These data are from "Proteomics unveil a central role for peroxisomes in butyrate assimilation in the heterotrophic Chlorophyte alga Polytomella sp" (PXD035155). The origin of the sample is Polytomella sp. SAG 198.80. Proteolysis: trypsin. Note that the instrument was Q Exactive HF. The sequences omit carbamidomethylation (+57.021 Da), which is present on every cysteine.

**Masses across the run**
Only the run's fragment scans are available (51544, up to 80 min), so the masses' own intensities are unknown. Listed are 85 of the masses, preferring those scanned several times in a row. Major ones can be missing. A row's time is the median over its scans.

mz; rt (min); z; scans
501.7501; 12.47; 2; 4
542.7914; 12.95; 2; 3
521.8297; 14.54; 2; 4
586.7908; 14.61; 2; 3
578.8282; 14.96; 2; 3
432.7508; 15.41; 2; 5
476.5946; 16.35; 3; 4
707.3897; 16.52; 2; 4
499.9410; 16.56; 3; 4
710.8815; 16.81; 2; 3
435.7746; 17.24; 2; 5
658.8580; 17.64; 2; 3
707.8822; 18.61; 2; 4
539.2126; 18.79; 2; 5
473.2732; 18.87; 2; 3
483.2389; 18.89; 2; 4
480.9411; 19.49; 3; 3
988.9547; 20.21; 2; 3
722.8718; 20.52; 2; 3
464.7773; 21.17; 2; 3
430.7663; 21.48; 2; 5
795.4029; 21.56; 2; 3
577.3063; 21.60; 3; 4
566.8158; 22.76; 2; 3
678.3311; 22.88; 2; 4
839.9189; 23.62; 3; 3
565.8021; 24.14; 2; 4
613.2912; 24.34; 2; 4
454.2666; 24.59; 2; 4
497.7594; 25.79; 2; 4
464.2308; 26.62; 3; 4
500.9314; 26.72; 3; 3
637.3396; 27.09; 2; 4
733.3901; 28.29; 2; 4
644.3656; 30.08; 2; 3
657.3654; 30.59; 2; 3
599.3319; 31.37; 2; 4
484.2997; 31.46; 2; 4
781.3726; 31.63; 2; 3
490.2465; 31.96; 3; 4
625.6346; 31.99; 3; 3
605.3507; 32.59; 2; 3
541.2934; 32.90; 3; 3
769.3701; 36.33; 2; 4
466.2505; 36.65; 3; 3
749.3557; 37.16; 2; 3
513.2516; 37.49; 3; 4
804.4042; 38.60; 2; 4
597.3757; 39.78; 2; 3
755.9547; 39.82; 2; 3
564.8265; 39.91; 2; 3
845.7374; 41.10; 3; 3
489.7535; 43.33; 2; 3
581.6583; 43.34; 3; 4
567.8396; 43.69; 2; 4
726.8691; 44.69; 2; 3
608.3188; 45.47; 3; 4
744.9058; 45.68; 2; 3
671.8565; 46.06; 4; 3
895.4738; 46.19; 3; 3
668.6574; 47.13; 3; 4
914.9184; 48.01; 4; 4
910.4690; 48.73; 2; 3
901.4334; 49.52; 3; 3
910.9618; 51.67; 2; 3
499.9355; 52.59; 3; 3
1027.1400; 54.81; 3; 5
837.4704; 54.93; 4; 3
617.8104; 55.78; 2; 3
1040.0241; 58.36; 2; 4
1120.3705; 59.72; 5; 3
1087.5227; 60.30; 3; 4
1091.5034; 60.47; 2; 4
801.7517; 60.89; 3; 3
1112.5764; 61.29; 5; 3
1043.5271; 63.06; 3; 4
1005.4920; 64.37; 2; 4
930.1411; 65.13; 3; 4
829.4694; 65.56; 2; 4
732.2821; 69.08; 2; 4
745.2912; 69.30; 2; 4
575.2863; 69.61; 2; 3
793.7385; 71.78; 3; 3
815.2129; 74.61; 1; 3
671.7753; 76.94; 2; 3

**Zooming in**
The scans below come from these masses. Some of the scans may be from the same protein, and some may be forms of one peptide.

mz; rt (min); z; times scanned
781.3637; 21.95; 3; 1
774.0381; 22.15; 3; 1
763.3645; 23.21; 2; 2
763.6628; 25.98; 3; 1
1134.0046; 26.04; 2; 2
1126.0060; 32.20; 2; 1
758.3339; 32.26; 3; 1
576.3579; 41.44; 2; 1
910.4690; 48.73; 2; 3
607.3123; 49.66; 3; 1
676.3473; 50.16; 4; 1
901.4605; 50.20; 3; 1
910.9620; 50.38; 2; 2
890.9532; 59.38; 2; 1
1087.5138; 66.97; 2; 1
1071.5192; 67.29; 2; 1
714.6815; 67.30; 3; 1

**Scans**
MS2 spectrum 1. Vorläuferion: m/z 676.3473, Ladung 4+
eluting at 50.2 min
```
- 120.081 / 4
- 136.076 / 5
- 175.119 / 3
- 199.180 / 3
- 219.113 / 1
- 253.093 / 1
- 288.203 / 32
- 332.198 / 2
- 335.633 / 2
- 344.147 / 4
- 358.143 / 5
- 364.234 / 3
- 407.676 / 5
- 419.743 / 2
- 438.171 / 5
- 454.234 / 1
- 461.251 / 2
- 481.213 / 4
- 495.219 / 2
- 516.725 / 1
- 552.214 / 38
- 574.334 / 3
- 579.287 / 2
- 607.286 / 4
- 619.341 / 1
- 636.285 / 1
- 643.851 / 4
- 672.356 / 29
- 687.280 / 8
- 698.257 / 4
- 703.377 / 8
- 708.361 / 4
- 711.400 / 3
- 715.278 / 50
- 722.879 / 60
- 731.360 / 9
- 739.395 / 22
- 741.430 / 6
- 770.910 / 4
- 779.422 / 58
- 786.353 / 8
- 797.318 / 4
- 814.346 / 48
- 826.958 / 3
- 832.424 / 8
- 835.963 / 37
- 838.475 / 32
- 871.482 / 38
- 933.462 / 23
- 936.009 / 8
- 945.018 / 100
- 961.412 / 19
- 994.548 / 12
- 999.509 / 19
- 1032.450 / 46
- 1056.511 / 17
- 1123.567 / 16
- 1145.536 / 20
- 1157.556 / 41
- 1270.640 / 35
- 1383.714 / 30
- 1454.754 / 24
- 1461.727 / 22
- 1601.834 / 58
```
Leading candidate: HDGQNYVFALLTGYREPPAGIDIR [0.99]
From: Cytochrome c domain-containing protein (PPAR00522_LOCUS13016, A0A7S0V9L0, Polytomella parva)
Annotated peaks: 175.119 y_1, 288.203 y_2, 741.430 y_7, 838.475 y_8, 419.743 y_8++, 643.851 y_11++, 672.356 y_12++, 722.879 y_13++, 779.422 y_14++, 835.963 y_15++, 871.482 y_16++, 945.018 y_17++, 994.548 y_18++, 253.093 b_2, 438.171 b_4, 552.214 b_5, 715.278 b_6, 358.143 b_6++, 814.346 b_7, 407.676 b_7++, 961.412 b_8, 481.213 b_8++, 1032.450 b_9, 516.725 b_9++, 1145.536 b_10, 579.287 b_15+++, 770.910 y_14-NH3++, 826.958 y_15-H2O++, 936.009 y_17-H2O++, 698.257 b_6-NH3, 797.318 b_7-NH3, 1056.511 b_19-H2O++, 687.280 a_6, 786.353 a_7, 219.113 internal FA, 332.198 internal FAL, 120.081 immonium F, 136.076 immonium Y

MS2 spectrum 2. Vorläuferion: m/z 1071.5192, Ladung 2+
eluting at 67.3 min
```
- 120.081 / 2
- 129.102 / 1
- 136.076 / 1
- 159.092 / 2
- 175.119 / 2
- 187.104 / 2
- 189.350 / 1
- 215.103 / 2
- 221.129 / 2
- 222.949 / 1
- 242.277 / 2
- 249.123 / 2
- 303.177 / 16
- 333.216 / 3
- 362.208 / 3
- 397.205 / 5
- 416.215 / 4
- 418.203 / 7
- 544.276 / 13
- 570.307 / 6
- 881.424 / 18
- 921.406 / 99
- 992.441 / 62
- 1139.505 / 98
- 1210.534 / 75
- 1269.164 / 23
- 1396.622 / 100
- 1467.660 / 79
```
Leading candidate: DVVTFLAWAFAPYQDDQR [0.99]
From: Cytochrome c domain-containing protein (PPAR00522_LOCUS13016, A0A7S0V9L0, Polytomella parva)
Annotated peaks: 175.119 y_1, 303.177 y_2, 418.203 y_3, 921.406 y_7, 992.441 y_8, 1139.505 y_9, 1210.534 y_10, 1396.622 y_11, 1467.660 y_12, 215.103 b_2, 397.205 b_4-H2O, 544.276 b_5-H2O, 187.104 a_2, 221.129 internal TF-CO, 249.123 internal TF, 362.208 internal TFL, 120.081 immonium F, 136.076 immonium Y, 159.092 immonium W

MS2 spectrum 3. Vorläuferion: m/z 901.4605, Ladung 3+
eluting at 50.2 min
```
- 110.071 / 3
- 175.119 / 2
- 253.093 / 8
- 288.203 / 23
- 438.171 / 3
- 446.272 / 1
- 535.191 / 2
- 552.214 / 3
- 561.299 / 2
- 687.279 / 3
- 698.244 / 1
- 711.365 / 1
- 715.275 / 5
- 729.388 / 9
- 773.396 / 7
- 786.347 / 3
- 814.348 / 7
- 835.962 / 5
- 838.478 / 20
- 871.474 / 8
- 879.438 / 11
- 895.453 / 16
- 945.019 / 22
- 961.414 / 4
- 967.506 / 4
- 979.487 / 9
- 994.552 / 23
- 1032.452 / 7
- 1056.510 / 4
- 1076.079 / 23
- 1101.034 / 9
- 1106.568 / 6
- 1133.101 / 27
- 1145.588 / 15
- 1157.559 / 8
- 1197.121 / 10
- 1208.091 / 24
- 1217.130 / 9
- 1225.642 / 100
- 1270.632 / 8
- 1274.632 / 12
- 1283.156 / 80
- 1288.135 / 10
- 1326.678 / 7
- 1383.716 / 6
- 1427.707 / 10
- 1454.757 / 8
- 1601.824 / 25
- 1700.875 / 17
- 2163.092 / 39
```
Same neutral mass as scan 1, at another charge and at about the same time. Shared peaks include scan 1's b_9, y_1, y_2, y_8, y_15++, y_16++, y_17++ and y_18++.
Leading candidate: HDGQNYVFALLTGYREPPAGIDIR [0.99]
From: Cytochrome c domain-containing protein (PPAR00522_LOCUS13016, A0A7S0V9L0, Polytomella parva)
Annotated peaks: 175.119 y_1, 288.203 y_2, 838.478 y_8, 835.962 y_15++, 871.474 y_16++, 945.019 y_17++, 994.552 y_18++, 1076.079 y_19++, 1133.101 y_20++, 1197.121 y_21++, 1225.642 y_22++, 1283.156 y_23++, 253.093 b_2, 438.171 b_4, 552.214 b_5, 715.275 b_6, 814.348 b_7, 961.414 b_8, 1032.452 b_9, 1208.091 b_22++, 1326.678 y_12-NH3, 1217.130 y_22-NH3++, 1274.632 y_23-NH3++, 535.191 b_5-NH3, 698.244 b_6-NH3, 1056.510 b_19-H2O++, 687.279 a_6, 786.347 a_7, 895.453 precursor-H2O+++, 110.071 immonium H

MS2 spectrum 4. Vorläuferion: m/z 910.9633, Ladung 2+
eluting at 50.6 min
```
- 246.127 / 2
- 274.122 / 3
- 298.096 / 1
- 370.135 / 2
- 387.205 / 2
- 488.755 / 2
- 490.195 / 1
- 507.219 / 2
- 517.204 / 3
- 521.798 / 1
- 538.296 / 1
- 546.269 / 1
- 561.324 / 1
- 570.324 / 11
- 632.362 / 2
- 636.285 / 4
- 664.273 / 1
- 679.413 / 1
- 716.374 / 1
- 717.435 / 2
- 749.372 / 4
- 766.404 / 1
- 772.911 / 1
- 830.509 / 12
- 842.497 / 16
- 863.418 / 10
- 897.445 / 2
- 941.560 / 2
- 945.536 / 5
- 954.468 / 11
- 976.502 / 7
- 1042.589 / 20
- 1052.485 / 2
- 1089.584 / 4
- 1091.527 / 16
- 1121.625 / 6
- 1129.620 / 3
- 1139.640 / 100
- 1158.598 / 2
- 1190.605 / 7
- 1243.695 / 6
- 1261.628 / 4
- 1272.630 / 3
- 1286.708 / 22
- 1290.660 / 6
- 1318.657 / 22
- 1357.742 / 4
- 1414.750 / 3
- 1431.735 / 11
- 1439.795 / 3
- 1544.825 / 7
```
Leading candidate: FSN[Deamidated]GGAFPPDLSLITGAR [0.80]; or none of these [0.20]
From: Cytochrome c domain-containing protein (PPAR00522_LOCUS13016, A0A7S0V9L0, Polytomella parva), if the peptide is right
Annotated peaks: 830.509 y_8, 945.536 y_9, 1042.589 y_10, 521.798 y_10++, 1139.640 y_11, 570.324 y_11++, 1286.708 y_12, 1357.742 y_13, 1121.625 y_11-H2O, 561.324 y_11-H2O++, 517.204 b_6-H2O, 664.273 b_7-H2O

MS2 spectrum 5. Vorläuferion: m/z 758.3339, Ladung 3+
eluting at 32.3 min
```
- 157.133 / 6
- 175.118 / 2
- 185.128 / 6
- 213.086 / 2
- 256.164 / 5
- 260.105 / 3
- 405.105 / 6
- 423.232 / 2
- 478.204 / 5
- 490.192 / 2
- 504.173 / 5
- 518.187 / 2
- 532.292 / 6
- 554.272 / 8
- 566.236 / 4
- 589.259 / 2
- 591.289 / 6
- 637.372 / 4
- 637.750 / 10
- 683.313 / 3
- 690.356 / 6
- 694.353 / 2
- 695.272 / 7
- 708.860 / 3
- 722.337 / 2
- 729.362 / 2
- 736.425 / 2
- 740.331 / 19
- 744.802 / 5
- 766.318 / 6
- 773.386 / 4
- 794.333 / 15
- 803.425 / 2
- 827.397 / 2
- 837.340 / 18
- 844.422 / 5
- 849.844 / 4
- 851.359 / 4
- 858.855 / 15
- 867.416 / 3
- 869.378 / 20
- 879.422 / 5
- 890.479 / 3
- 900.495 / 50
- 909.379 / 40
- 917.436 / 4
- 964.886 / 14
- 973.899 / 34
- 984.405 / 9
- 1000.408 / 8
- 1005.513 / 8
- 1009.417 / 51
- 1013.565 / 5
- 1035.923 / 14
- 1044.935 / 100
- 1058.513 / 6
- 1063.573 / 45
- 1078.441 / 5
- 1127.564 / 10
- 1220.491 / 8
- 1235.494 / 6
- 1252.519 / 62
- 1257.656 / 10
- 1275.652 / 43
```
Leading candidate: ALAAETEVVDGPNDEGEMFTR with a sodium ion in place of a proton (+21.982 Da); the site is not settled [0.90]
From: Cytochrome c domain-containing protein (PPAR00522_LOCUS13016, A0A7S0V9L0, Polytomella parva)
Annotated peaks: 175.118 y_1, 423.232 y_3, 554.272 y_4, 683.313 y_5, 740.331 y_6, 869.378 y_7, 984.405 y_8, 1252.519 y_11, 695.272 y_12++, 744.802 y_13++, 794.333 y_14++, 858.855 y_15++, 909.379 y_16++, 973.899 y_17++, 1009.417 y_18++, 1044.935 y_19++, 185.128 b_2, 256.164 b_3, 851.359 y_7-H2O, 1235.494 y_11-NH3, 849.844 y_15-H2O++, 964.886 y_17-H2O++, 1000.408 y_18-H2O++, 1035.923 y_19-H2O++, 157.133 a_2

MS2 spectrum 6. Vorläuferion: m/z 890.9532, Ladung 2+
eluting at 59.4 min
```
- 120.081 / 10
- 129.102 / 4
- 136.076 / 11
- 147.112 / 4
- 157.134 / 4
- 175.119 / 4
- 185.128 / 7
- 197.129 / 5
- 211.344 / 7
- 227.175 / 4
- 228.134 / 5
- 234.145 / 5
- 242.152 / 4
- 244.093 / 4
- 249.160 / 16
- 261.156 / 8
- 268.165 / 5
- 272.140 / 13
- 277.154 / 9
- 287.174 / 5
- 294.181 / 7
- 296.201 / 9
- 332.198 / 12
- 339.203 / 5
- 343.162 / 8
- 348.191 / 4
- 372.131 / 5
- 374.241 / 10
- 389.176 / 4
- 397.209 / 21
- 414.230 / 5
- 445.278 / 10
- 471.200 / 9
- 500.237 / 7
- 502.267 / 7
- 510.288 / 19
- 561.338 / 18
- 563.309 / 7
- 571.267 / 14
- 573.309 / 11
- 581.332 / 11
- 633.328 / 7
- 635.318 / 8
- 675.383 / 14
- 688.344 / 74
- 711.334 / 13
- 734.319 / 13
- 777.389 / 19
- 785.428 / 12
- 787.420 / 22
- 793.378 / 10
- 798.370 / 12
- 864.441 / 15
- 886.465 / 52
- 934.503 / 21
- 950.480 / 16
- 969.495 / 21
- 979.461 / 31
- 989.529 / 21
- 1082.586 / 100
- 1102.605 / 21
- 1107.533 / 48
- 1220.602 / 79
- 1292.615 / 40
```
Leading candidate: ALFMTALM[Oxidation]TGFAIYSK [0.90]; or ALFM[Oxidation]TALMTGFAIYSK [0.10]
The doubt is over which residue is modified.
From: Cytochrome c domain-containing protein (PPAR00522_LOCUS13016, A0A7S0V9L0, Polytomella parva)
Annotated peaks, taking the likeliest candidate: 147.112 y_1, 234.145 y_2, 397.209 y_3, 510.288 y_4, 581.332 y_5, 785.428 y_7, 886.465 y_8, 185.128 b_2, 332.198 b_3, 635.318 b_6, 129.102 y_1-H2O, 563.309 y_5-H2O, 1082.586 y_10-CH4SO, 157.134 a_2, 120.081 immonium F, 136.076 immonium Y

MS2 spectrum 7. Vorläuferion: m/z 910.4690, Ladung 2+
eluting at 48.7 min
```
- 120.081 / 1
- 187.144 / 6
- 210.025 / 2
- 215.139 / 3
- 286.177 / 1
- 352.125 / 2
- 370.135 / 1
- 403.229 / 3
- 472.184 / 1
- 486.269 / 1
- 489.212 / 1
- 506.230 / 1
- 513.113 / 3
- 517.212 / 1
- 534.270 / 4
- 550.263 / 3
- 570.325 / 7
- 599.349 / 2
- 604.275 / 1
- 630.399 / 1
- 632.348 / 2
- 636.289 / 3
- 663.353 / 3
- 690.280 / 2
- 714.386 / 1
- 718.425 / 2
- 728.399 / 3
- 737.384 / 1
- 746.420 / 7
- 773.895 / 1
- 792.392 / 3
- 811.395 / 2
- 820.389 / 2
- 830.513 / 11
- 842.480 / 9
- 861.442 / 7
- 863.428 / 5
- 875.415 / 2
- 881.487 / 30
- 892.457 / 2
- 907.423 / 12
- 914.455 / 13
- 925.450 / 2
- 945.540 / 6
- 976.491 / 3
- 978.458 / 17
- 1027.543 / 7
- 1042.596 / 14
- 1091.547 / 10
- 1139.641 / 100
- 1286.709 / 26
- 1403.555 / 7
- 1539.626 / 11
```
Leading candidate: FSNGGAFPPDLSLITGAR [0.90]
From: Cytochrome c domain-containing protein (PPAR00522_LOCUS13016, A0A7S0V9L0, Polytomella parva)
Annotated peaks: 630.399 y_6, 830.513 y_8, 945.540 y_9, 1042.596 y_10, 1139.641 y_11, 570.325 y_11++, 1286.709 y_12, 875.415 b_9, 517.212 b_6-NH3, 187.144 internal IT-CO, 215.139 internal IT, 120.081 immonium F

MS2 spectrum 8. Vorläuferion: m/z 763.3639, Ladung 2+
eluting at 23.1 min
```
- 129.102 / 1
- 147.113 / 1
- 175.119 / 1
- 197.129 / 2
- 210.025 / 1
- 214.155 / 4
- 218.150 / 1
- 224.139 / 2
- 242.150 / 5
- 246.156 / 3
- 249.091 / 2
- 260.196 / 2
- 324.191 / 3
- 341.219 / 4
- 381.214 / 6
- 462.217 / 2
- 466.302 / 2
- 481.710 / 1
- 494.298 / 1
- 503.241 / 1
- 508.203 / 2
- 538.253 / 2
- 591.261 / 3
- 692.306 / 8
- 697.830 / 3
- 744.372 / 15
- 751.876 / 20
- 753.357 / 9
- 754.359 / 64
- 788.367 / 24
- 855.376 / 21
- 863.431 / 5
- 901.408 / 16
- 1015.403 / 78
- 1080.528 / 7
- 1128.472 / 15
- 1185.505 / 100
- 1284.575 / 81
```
Leading candidate: QLVGICYTEDEAK [0.99]
From: Cytochrome c domain-containing protein (PPAR00522_LOCUS13016, A0A7S0V9L0, Polytomella parva)
Annotated peaks: 147.113 y_1, 218.150 y_2, 462.217 y_4, 591.261 y_5, 692.306 y_6, 855.376 y_7, 1015.403 y_8, 508.203 y_8++, 1128.472 y_9, 1185.505 y_10, 1284.575 y_11, 242.150 b_2, 341.219 b_3, 129.102 y_1-H2O, 224.139 b_2-H2O, 324.191 b_3-NH3, 381.214 b_4-NH3, 494.298 b_5-NH3, 214.155 a_2, 754.359 precursor-H2O++

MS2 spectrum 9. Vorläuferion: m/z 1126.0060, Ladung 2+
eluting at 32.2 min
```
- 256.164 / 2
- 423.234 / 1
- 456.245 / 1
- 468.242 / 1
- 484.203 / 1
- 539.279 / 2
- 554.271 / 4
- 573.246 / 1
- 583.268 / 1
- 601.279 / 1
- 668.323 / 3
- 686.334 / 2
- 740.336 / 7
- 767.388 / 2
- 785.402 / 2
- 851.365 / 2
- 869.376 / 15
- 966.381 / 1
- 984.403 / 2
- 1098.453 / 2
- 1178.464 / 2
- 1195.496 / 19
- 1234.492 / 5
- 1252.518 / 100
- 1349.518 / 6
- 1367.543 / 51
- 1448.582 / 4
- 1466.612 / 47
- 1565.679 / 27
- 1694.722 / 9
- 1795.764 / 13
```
Against scan 5, the neutral mass is about 21.98 Da lighter. The peaks in common include that scan's b_3, y_3, y_4, y_6, y_7, y_8 and y_11.
Leading candidate: ALAAETEVVDGPNDEGEMFTR [0.99]
From: Cytochrome c domain-containing protein (PPAR00522_LOCUS13016, A0A7S0V9L0, Polytomella parva)
Annotated peaks: 423.234 y_3, 554.271 y_4, 740.336 y_6, 869.376 y_7, 984.403 y_8, 1098.453 y_9, 1195.496 y_10, 1252.518 y_11, 1367.543 y_12, 1466.612 y_13, 1565.679 y_14, 1694.722 y_15, 1795.764 y_16, 256.164 b_3, 456.245 b_5, 686.334 b_7, 785.402 b_8, 851.365 y_7-H2O, 1178.464 y_10-NH3, 539.279 b_6-H2O, 668.323 b_7-H2O, 767.388 b_8-H2O

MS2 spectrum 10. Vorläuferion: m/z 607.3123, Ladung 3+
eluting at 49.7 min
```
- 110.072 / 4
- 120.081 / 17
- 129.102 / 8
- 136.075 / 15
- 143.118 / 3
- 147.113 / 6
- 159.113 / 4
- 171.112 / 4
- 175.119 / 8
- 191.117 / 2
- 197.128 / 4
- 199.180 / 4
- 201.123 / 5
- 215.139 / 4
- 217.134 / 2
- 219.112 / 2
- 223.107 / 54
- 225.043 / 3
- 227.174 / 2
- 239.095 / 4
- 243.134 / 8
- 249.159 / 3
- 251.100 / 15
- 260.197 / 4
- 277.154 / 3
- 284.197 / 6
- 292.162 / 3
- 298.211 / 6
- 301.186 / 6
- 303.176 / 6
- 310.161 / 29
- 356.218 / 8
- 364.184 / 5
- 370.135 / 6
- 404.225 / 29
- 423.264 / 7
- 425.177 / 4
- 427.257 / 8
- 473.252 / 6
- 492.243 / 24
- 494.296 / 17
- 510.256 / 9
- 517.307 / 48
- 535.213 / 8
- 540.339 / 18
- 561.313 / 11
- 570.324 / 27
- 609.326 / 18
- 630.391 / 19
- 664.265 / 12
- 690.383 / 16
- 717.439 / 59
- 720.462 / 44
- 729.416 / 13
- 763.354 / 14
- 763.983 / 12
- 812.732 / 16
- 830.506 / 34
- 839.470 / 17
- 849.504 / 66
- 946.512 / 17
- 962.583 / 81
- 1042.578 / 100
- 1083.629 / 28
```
The same neutral mass as scan 7, at another charge. The peaks in common include scan 7's y_6, y_8, y_10 and y_11++.
Leading candidate: FSNGGAFPPDLSLITGAR [0.99]
From: Cytochrome c domain-containing protein (PPAR00522_LOCUS13016, A0A7S0V9L0, Polytomella parva)
Annotated peaks: 175.119 y_1, 303.176 y_3, 404.225 y_4, 517.307 y_5, 630.391 y_6, 830.506 y_8, 1042.578 y_10, 570.324 y_11++, 561.313 y_11-H2O++, 664.265 b_7-NH3, 510.256 internal PPDLS, 120.081 immonium F

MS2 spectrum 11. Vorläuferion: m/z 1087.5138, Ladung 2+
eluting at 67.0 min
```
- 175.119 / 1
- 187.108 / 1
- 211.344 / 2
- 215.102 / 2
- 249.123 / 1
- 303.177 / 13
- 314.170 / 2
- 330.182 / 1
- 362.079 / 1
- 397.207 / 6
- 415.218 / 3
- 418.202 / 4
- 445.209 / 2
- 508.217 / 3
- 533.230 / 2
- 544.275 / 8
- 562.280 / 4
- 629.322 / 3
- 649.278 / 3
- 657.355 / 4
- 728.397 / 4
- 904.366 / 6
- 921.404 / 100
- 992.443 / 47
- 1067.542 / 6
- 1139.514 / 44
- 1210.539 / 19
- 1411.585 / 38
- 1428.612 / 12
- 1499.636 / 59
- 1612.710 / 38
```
Relative to scan 2, the neutral mass is about 31.99 Da heavier. The peaks in common include scan 2's b_2, y_1, y_2, y_3, y_7, y_8, y_9 and y_10. Shifted by that mass: scan 2's y_11 to 1428.612, y_12 to 1499.636.
Leading candidate: DVVTFLAW[Dioxidation]AFAPYQDDQR [0.90]
From: Cytochrome c domain-containing protein (PPAR00522_LOCUS13016, A0A7S0V9L0, Polytomella parva)
Annotated peaks: 175.119 y_1, 303.177 y_2, 418.202 y_3, 533.230 y_4, 921.404 y_7, 992.443 y_8, 1139.514 y_9, 1210.539 y_10, 1428.612 y_11, 1499.636 y_12, 215.102 b_2, 314.170 b_3, 415.218 b_4, 562.280 b_5, 904.366 y_7-NH3, 1411.585 y_11-NH3, 397.207 b_4-H2O, 544.275 b_5-H2O, 657.355 b_6-H2O, 728.397 b_7-H2O, 187.108 a_2, 249.123 internal TF, 508.217 internal AW[Dioxidation]AF

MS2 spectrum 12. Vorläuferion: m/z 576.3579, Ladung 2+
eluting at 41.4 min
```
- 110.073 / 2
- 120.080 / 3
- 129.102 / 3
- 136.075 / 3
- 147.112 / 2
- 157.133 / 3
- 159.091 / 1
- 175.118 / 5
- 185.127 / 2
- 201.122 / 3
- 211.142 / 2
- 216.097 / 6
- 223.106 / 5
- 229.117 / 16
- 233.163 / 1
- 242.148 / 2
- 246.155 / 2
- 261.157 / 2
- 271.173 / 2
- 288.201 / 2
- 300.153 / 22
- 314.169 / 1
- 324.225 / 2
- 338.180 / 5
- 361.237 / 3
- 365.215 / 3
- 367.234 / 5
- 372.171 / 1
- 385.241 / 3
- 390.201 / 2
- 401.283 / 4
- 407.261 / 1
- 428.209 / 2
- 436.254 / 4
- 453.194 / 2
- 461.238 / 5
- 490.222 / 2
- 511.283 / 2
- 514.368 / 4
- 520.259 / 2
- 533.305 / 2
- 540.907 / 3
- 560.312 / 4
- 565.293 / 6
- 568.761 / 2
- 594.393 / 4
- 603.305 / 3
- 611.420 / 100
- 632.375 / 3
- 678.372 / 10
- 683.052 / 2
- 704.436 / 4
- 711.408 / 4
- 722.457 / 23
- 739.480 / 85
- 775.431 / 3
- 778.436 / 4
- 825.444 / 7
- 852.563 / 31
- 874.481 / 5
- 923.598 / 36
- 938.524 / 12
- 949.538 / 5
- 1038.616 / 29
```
Leading candidate: LDAIQPLLLR [0.99]
From: THH1/TOM1/TOM3 domain-containing protein (PPAR00522_LOCUS6501, A0A7S0UW46, Polytomella parva)
Annotated peaks: 175.118 y_1, 288.201 y_2, 401.283 y_3, 514.368 y_4, 611.420 y_5, 739.480 y_6, 852.563 y_7, 923.598 y_8, 1038.616 y_9, 229.117 b_2, 300.153 b_3, 271.173 y_2-NH3, 594.393 y_5-NH3, 722.457 y_6-NH3, 201.122 a_2, 157.133 internal AI-CO, 185.127 internal AI, 211.142 internal PL, 242.148 internal IQ, 324.225 internal PLL, 428.209 internal DAIQ
Further peaks fit a co-eluting peptide: SQLFIEAFAK [z=2] - 147.112 y_1, 216.097 b_2, 365.215 y_3, 436.254 y_4, 565.293 y_5, 825.444 y_7, 938.524 y_8

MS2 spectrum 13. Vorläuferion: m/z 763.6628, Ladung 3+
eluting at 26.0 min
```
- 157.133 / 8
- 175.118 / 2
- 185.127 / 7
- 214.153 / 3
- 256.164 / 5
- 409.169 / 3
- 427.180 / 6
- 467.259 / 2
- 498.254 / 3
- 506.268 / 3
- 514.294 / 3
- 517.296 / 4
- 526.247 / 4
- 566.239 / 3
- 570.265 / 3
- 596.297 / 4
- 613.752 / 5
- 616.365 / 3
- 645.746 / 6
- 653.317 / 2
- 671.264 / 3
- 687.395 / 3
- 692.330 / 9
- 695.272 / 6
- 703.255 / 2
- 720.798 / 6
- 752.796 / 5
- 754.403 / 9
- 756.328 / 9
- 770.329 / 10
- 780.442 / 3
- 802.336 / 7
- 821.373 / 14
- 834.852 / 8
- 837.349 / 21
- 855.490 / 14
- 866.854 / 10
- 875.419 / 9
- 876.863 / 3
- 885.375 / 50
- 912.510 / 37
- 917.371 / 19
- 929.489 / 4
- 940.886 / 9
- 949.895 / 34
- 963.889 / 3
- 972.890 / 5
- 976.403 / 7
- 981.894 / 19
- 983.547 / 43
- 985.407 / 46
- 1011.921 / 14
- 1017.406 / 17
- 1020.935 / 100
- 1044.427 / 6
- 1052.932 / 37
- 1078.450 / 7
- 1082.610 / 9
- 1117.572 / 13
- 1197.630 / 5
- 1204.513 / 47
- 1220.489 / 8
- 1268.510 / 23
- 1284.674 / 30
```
Relative to scan 5, the neutral mass is about 15.99 Da heavier. The peaks in common include scan 5's b_2, b_3 and y_1. Moved by the same mass, divided by the ion's charge: scan 5's y_4 to 570.265, y_6 to 756.328, y_7 to 885.375, y_11 to 1268.510, y_12++ to 703.255.
Leading candidate: ALAAETEVVDGPNDEGEM[Oxidation]FTR and a sodium ion in place of a proton (+21.982 Da), position not fixed by the fragments [0.90]
From: Cytochrome c domain-containing protein (PPAR00522_LOCUS13016, A0A7S0V9L0, Polytomella parva)
Annotated peaks: 175.118 y_1, 570.265 y_4, 756.328 y_6, 885.375 y_7, 1268.510 y_11, 703.255 y_12++, 752.796 y_13++, 802.336 y_14++, 866.854 y_15++, 917.371 y_16++, 981.894 y_17++, 1017.406 y_18++, 1052.932 y_19++, 185.127 b_2, 256.164 b_3, 506.268 y_4-CH4SO, 692.330 y_6-CH4SO, 821.373 y_7-CH4SO, 1204.513 y_11-CH4SO, 671.264 y_12-CH4SO++, 720.798 y_13-CH4SO++, 770.329 y_14-CH4SO++, 834.852 y_15-CH4SO++, 949.895 y_17-CH4SO++, 972.890 y_17-H2O++, 1020.935 y_19-CH4SO++, 1044.427 y_19-NH3++, 157.133 a_2

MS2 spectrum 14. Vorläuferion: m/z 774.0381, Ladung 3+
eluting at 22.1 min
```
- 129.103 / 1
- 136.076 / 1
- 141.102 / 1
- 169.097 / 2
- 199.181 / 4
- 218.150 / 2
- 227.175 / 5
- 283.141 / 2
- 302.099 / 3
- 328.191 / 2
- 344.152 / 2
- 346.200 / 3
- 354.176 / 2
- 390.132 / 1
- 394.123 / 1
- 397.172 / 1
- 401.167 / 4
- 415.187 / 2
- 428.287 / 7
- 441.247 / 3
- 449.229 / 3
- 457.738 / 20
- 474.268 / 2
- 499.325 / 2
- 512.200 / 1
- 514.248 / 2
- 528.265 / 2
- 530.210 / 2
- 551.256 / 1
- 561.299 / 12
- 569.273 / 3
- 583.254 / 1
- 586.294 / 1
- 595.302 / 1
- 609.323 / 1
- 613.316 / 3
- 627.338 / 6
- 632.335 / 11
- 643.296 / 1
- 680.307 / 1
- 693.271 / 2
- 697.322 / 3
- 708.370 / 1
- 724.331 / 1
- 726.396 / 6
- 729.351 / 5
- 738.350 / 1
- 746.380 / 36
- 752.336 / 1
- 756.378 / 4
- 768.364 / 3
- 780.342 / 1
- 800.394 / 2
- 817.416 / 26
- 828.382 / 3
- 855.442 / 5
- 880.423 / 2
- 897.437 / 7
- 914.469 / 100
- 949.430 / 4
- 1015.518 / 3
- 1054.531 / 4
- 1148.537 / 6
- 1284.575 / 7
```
Leading candidate: ILVDEGVEYDDGTPANASQQAK [0.99]
From: Cytochrome c domain-containing protein (PPAR00522_LOCUS13016, A0A7S0V9L0, Polytomella parva)
Annotated peaks: 218.150 y_2, 474.268 y_4, 561.299 y_5, 632.335 y_6, 746.380 y_7, 817.416 y_8, 914.469 y_9, 457.738 y_9++, 1015.518 y_10, 227.175 b_2, 627.338 b_6, 855.442 b_8, 129.103 y_1-H2O, 729.351 y_7-NH3, 800.394 y_8-NH3, 897.437 y_9-NH3, 449.229 y_9-NH3++, 1054.531 y_11-H2O, 528.265 y_11-NH3++, 1284.575 y_13-H2O, 724.331 y_14-H2O++, 609.323 b_6-H2O, 199.181 a_2, 768.364 precursor-NH3+++, 141.102 internal PA-CO, 169.097 internal PA, 283.141 internal PAN, 302.099 internal DEG, 354.176 internal PANA, 394.123 internal YDD, 401.167 internal VDEG, 136.076 immonium Y

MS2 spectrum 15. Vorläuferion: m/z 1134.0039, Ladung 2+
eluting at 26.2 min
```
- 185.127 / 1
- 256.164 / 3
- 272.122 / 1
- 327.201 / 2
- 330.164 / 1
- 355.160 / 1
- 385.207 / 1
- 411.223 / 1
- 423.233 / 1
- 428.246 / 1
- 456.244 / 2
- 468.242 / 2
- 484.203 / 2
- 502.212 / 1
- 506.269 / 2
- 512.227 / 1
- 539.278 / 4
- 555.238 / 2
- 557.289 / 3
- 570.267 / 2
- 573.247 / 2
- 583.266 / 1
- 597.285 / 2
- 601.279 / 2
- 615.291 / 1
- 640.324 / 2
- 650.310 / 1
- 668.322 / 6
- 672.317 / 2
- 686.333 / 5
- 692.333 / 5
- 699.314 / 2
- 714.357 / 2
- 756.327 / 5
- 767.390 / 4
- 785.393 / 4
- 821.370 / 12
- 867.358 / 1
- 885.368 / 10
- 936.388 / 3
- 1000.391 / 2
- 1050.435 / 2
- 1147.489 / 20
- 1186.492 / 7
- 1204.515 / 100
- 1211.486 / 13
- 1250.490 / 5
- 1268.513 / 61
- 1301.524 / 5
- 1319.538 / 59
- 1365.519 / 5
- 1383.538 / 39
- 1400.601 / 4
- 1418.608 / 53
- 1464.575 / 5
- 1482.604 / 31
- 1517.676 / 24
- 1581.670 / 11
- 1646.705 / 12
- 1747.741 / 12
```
Against scan 9, this peptide measures about 16.00 Da heavier. Shared peaks include that scan's b_3, b_5, b_7, b_8 and y_3. Moved by the same mass: that scan's y_4 to 570.267, y_6 to 756.327, y_7 to 885.368, y_8 to 1000.391, y_10 to 1211.486.
Leading candidate: ALAAETEVVDGPNDEGEM[Oxidation]FTR [0.99]
From: Cytochrome c domain-containing protein (PPAR00522_LOCUS13016, A0A7S0V9L0, Polytomella parva)
Annotated peaks: 423.233 y_3, 570.267 y_4, 699.314 y_5, 756.327 y_6, 885.368 y_7, 1000.391 y_8, 1211.486 y_10, 1268.513 y_11, 1383.538 y_12, 1482.604 y_13, 1581.670 y_14, 185.127 b_2, 256.164 b_3, 327.201 b_4, 456.244 b_5, 557.289 b_6, 686.333 b_7, 785.393 b_8, 506.269 y_4-CH4SO, 692.333 y_6-CH4SO, 821.370 y_7-CH4SO, 867.358 y_7-H2O, 1050.435 y_9-CH4SO, 1147.489 y_10-CH4SO, 1204.515 y_11-CH4SO, 1250.490 y_11-H2O, 1319.538 y_12-CH4SO, 1365.519 y_12-H2O, 1418.608 y_13-CH4SO, 1517.676 y_14-CH4SO, 539.278 b_6-H2O, 668.322 b_7-H2O, 767.390 b_8-H2O, 428.246 a_5, 272.122 internal AAE, 330.164 internal TEV, 385.207 internal LAAE

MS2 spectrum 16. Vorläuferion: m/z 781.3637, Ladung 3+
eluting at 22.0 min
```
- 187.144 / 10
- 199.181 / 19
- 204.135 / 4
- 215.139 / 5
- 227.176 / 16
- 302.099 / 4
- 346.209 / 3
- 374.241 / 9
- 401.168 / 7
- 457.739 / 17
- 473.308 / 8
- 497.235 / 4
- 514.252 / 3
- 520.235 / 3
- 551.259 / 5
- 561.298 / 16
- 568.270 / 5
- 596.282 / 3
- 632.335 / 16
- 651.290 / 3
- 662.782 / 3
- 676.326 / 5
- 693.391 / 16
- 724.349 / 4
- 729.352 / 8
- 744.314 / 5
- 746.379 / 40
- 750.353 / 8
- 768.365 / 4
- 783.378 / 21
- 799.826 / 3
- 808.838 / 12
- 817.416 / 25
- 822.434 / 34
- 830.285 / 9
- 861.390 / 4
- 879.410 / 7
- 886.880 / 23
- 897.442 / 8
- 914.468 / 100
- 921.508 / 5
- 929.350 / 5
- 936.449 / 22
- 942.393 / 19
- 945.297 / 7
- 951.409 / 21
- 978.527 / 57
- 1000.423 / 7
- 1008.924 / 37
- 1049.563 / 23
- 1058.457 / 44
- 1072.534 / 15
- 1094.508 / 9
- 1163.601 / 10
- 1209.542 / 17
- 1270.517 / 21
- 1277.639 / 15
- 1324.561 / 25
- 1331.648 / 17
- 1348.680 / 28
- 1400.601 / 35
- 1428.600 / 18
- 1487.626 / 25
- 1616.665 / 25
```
Relative to scan 14, this peptide measures about 21.98 Da heavier. The peaks in common include that scan's b_2, y_5, y_6, y_7, y_8, y_9 and y_9++.
Leading candidate: ILVDEGVEYDDGTPANASQQAK and a sodium ion in place of a proton (+21.982 Da), position not fixed by the fragments [0.90]
From: Cytochrome c domain-containing protein (PPAR00522_LOCUS13016, A0A7S0V9L0, Polytomella parva)
Annotated peaks: 346.209 y_3, 561.298 y_5, 632.335 y_6, 746.379 y_7, 817.416 y_8, 914.468 y_9, 457.739 y_9++, 1072.534 y_11, 1209.542 y_12, 1324.561 y_13, 662.782 y_13++, 1487.626 y_14, 744.314 y_14++, 1616.665 y_15, 808.838 y_15++, 886.880 y_17++, 951.409 y_18++, 1008.924 y_19++, 1058.457 y_20++, 227.176 b_2, 1428.600 b_13, 729.352 y_7-NH3, 897.442 y_9-NH3, 596.282 y_12-H2O++, 799.826 y_15-H2O++, 942.393 y_18-H2O++, 1000.423 y_19-NH3++, 199.181 a_2, 302.099 internal DEG, 401.168 internal VDEG

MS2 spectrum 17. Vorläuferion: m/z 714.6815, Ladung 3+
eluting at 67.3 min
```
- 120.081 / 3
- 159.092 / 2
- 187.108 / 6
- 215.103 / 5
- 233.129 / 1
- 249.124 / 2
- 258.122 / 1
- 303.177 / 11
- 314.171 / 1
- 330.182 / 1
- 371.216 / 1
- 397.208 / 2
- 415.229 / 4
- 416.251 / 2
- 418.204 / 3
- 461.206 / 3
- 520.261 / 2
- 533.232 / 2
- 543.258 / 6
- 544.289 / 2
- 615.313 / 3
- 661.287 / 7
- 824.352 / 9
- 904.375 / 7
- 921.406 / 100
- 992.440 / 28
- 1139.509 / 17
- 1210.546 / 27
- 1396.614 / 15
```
Same neutral mass as scan 2, at another charge and at about the same time. Shared peaks include scan 2's b_2, y_2, y_3, y_7, y_8, y_9, y_10 and y_11.
Leading candidate: DVVTFLAWAFAPYQDDQR [0.99]
From: Cytochrome c domain-containing protein (PPAR00522_LOCUS13016, A0A7S0V9L0, Polytomella parva)
Annotated peaks: 303.177 y_2, 418.204 y_3, 533.232 y_4, 661.287 y_5, 824.352 y_6, 921.406 y_7, 461.206 y_7++, 992.440 y_8, 1139.509 y_9, 1210.546 y_10, 1396.614 y_11, 215.103 b_2, 314.171 b_3, 904.375 y_7-NH3, 397.208 b_4-H2O, 187.108 a_2, 249.124 internal TF, 258.122 internal AW, 120.081 immonium F, 159.092 immonium W

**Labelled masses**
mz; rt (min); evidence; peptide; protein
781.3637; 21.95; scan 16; ILVDEGVEYDDGTPANASQQAK with a sodium ion in place of a proton (+21.982 Da) (unlocalised); Cytochrome c domain-containing protein (A0A7S0V9L0)
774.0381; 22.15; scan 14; ILVDEGVEYDDGTPANASQQAK; Cytochrome c domain-containing protein (A0A7S0V9L0)
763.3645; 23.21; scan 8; QLVGICYTEDEAK; Cytochrome c domain-containing protein (A0A7S0V9L0)
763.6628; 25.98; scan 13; ALAAETEVVDGPNDEGEM[Oxidation]FTR with a sodium ion in place of a proton (+21.982 Da); the site is not settled; Cytochrome c domain-containing protein (A0A7S0V9L0)
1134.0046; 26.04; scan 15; ALAAETEVVDGPNDEGEM[Oxidation]FTR; Cytochrome c domain-containing protein (A0A7S0V9L0)
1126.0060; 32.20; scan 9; ALAAETEVVDGPNDEGEMFTR; Cytochrome c domain-containing protein (A0A7S0V9L0)
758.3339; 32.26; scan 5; ALAAETEVVDGPNDEGEMFTR plus a sodium ion in place of a proton (+21.982 Da), site not determined; Cytochrome c domain-containing protein (A0A7S0V9L0)
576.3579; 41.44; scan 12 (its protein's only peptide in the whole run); LDAIQPLLLR; THH1/TOM1/TOM3 domain-containing protein (A0A7S0UW46) (rests on one peptide)
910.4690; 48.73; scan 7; FSNGGAFPPDLSLITGAR; Cytochrome c domain-containing protein (A0A7S0V9L0)
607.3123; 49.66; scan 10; FSNGGAFPPDLSLITGAR; Cytochrome c domain-containing protein (A0A7S0V9L0)
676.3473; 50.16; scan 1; HDGQNYVFALLTGYREPPAGIDIR; Cytochrome c domain-containing protein (A0A7S0V9L0)
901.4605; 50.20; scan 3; HDGQNYVFALLTGYREPPAGIDIR; Cytochrome c domain-containing protein (A0A7S0V9L0)
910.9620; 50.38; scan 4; FSN[Deamidated]GGAFPPDLSLITGAR (uncertain); Cytochrome c domain-containing protein (A0A7S0V9L0), if the peptide is right
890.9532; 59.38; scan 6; ALFMTALM[Oxidation]TGFAIYSK (site uncertain); Cytochrome c domain-containing protein (A0A7S0V9L0)
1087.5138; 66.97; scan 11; DVVTFLAW[Dioxidation]AFAPYQDDQR; Cytochrome c domain-containing protein (A0A7S0V9L0)
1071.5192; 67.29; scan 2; DVVTFLAWAFAPYQDDQR; Cytochrome c domain-containing protein (A0A7S0V9L0)
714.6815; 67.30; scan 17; DVVTFLAWAFAPYQDDQR; Cytochrome c domain-containing protein (A0A7S0V9L0)

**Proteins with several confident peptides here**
- Scans 1, 2, 3, 5, 6, 7, 8, 9, 10, 11, 13, 14, 15, 16 and 17: 7 peptides of Cytochrome c domain-containing protein (PPAR00522_LOCUS13016, A0A7S0V9L0, Polytomella parva). These scans cover residues 118-151, 171-212, 231-270 and 276-291 of its 309 residues. Scan 4 may belong here too.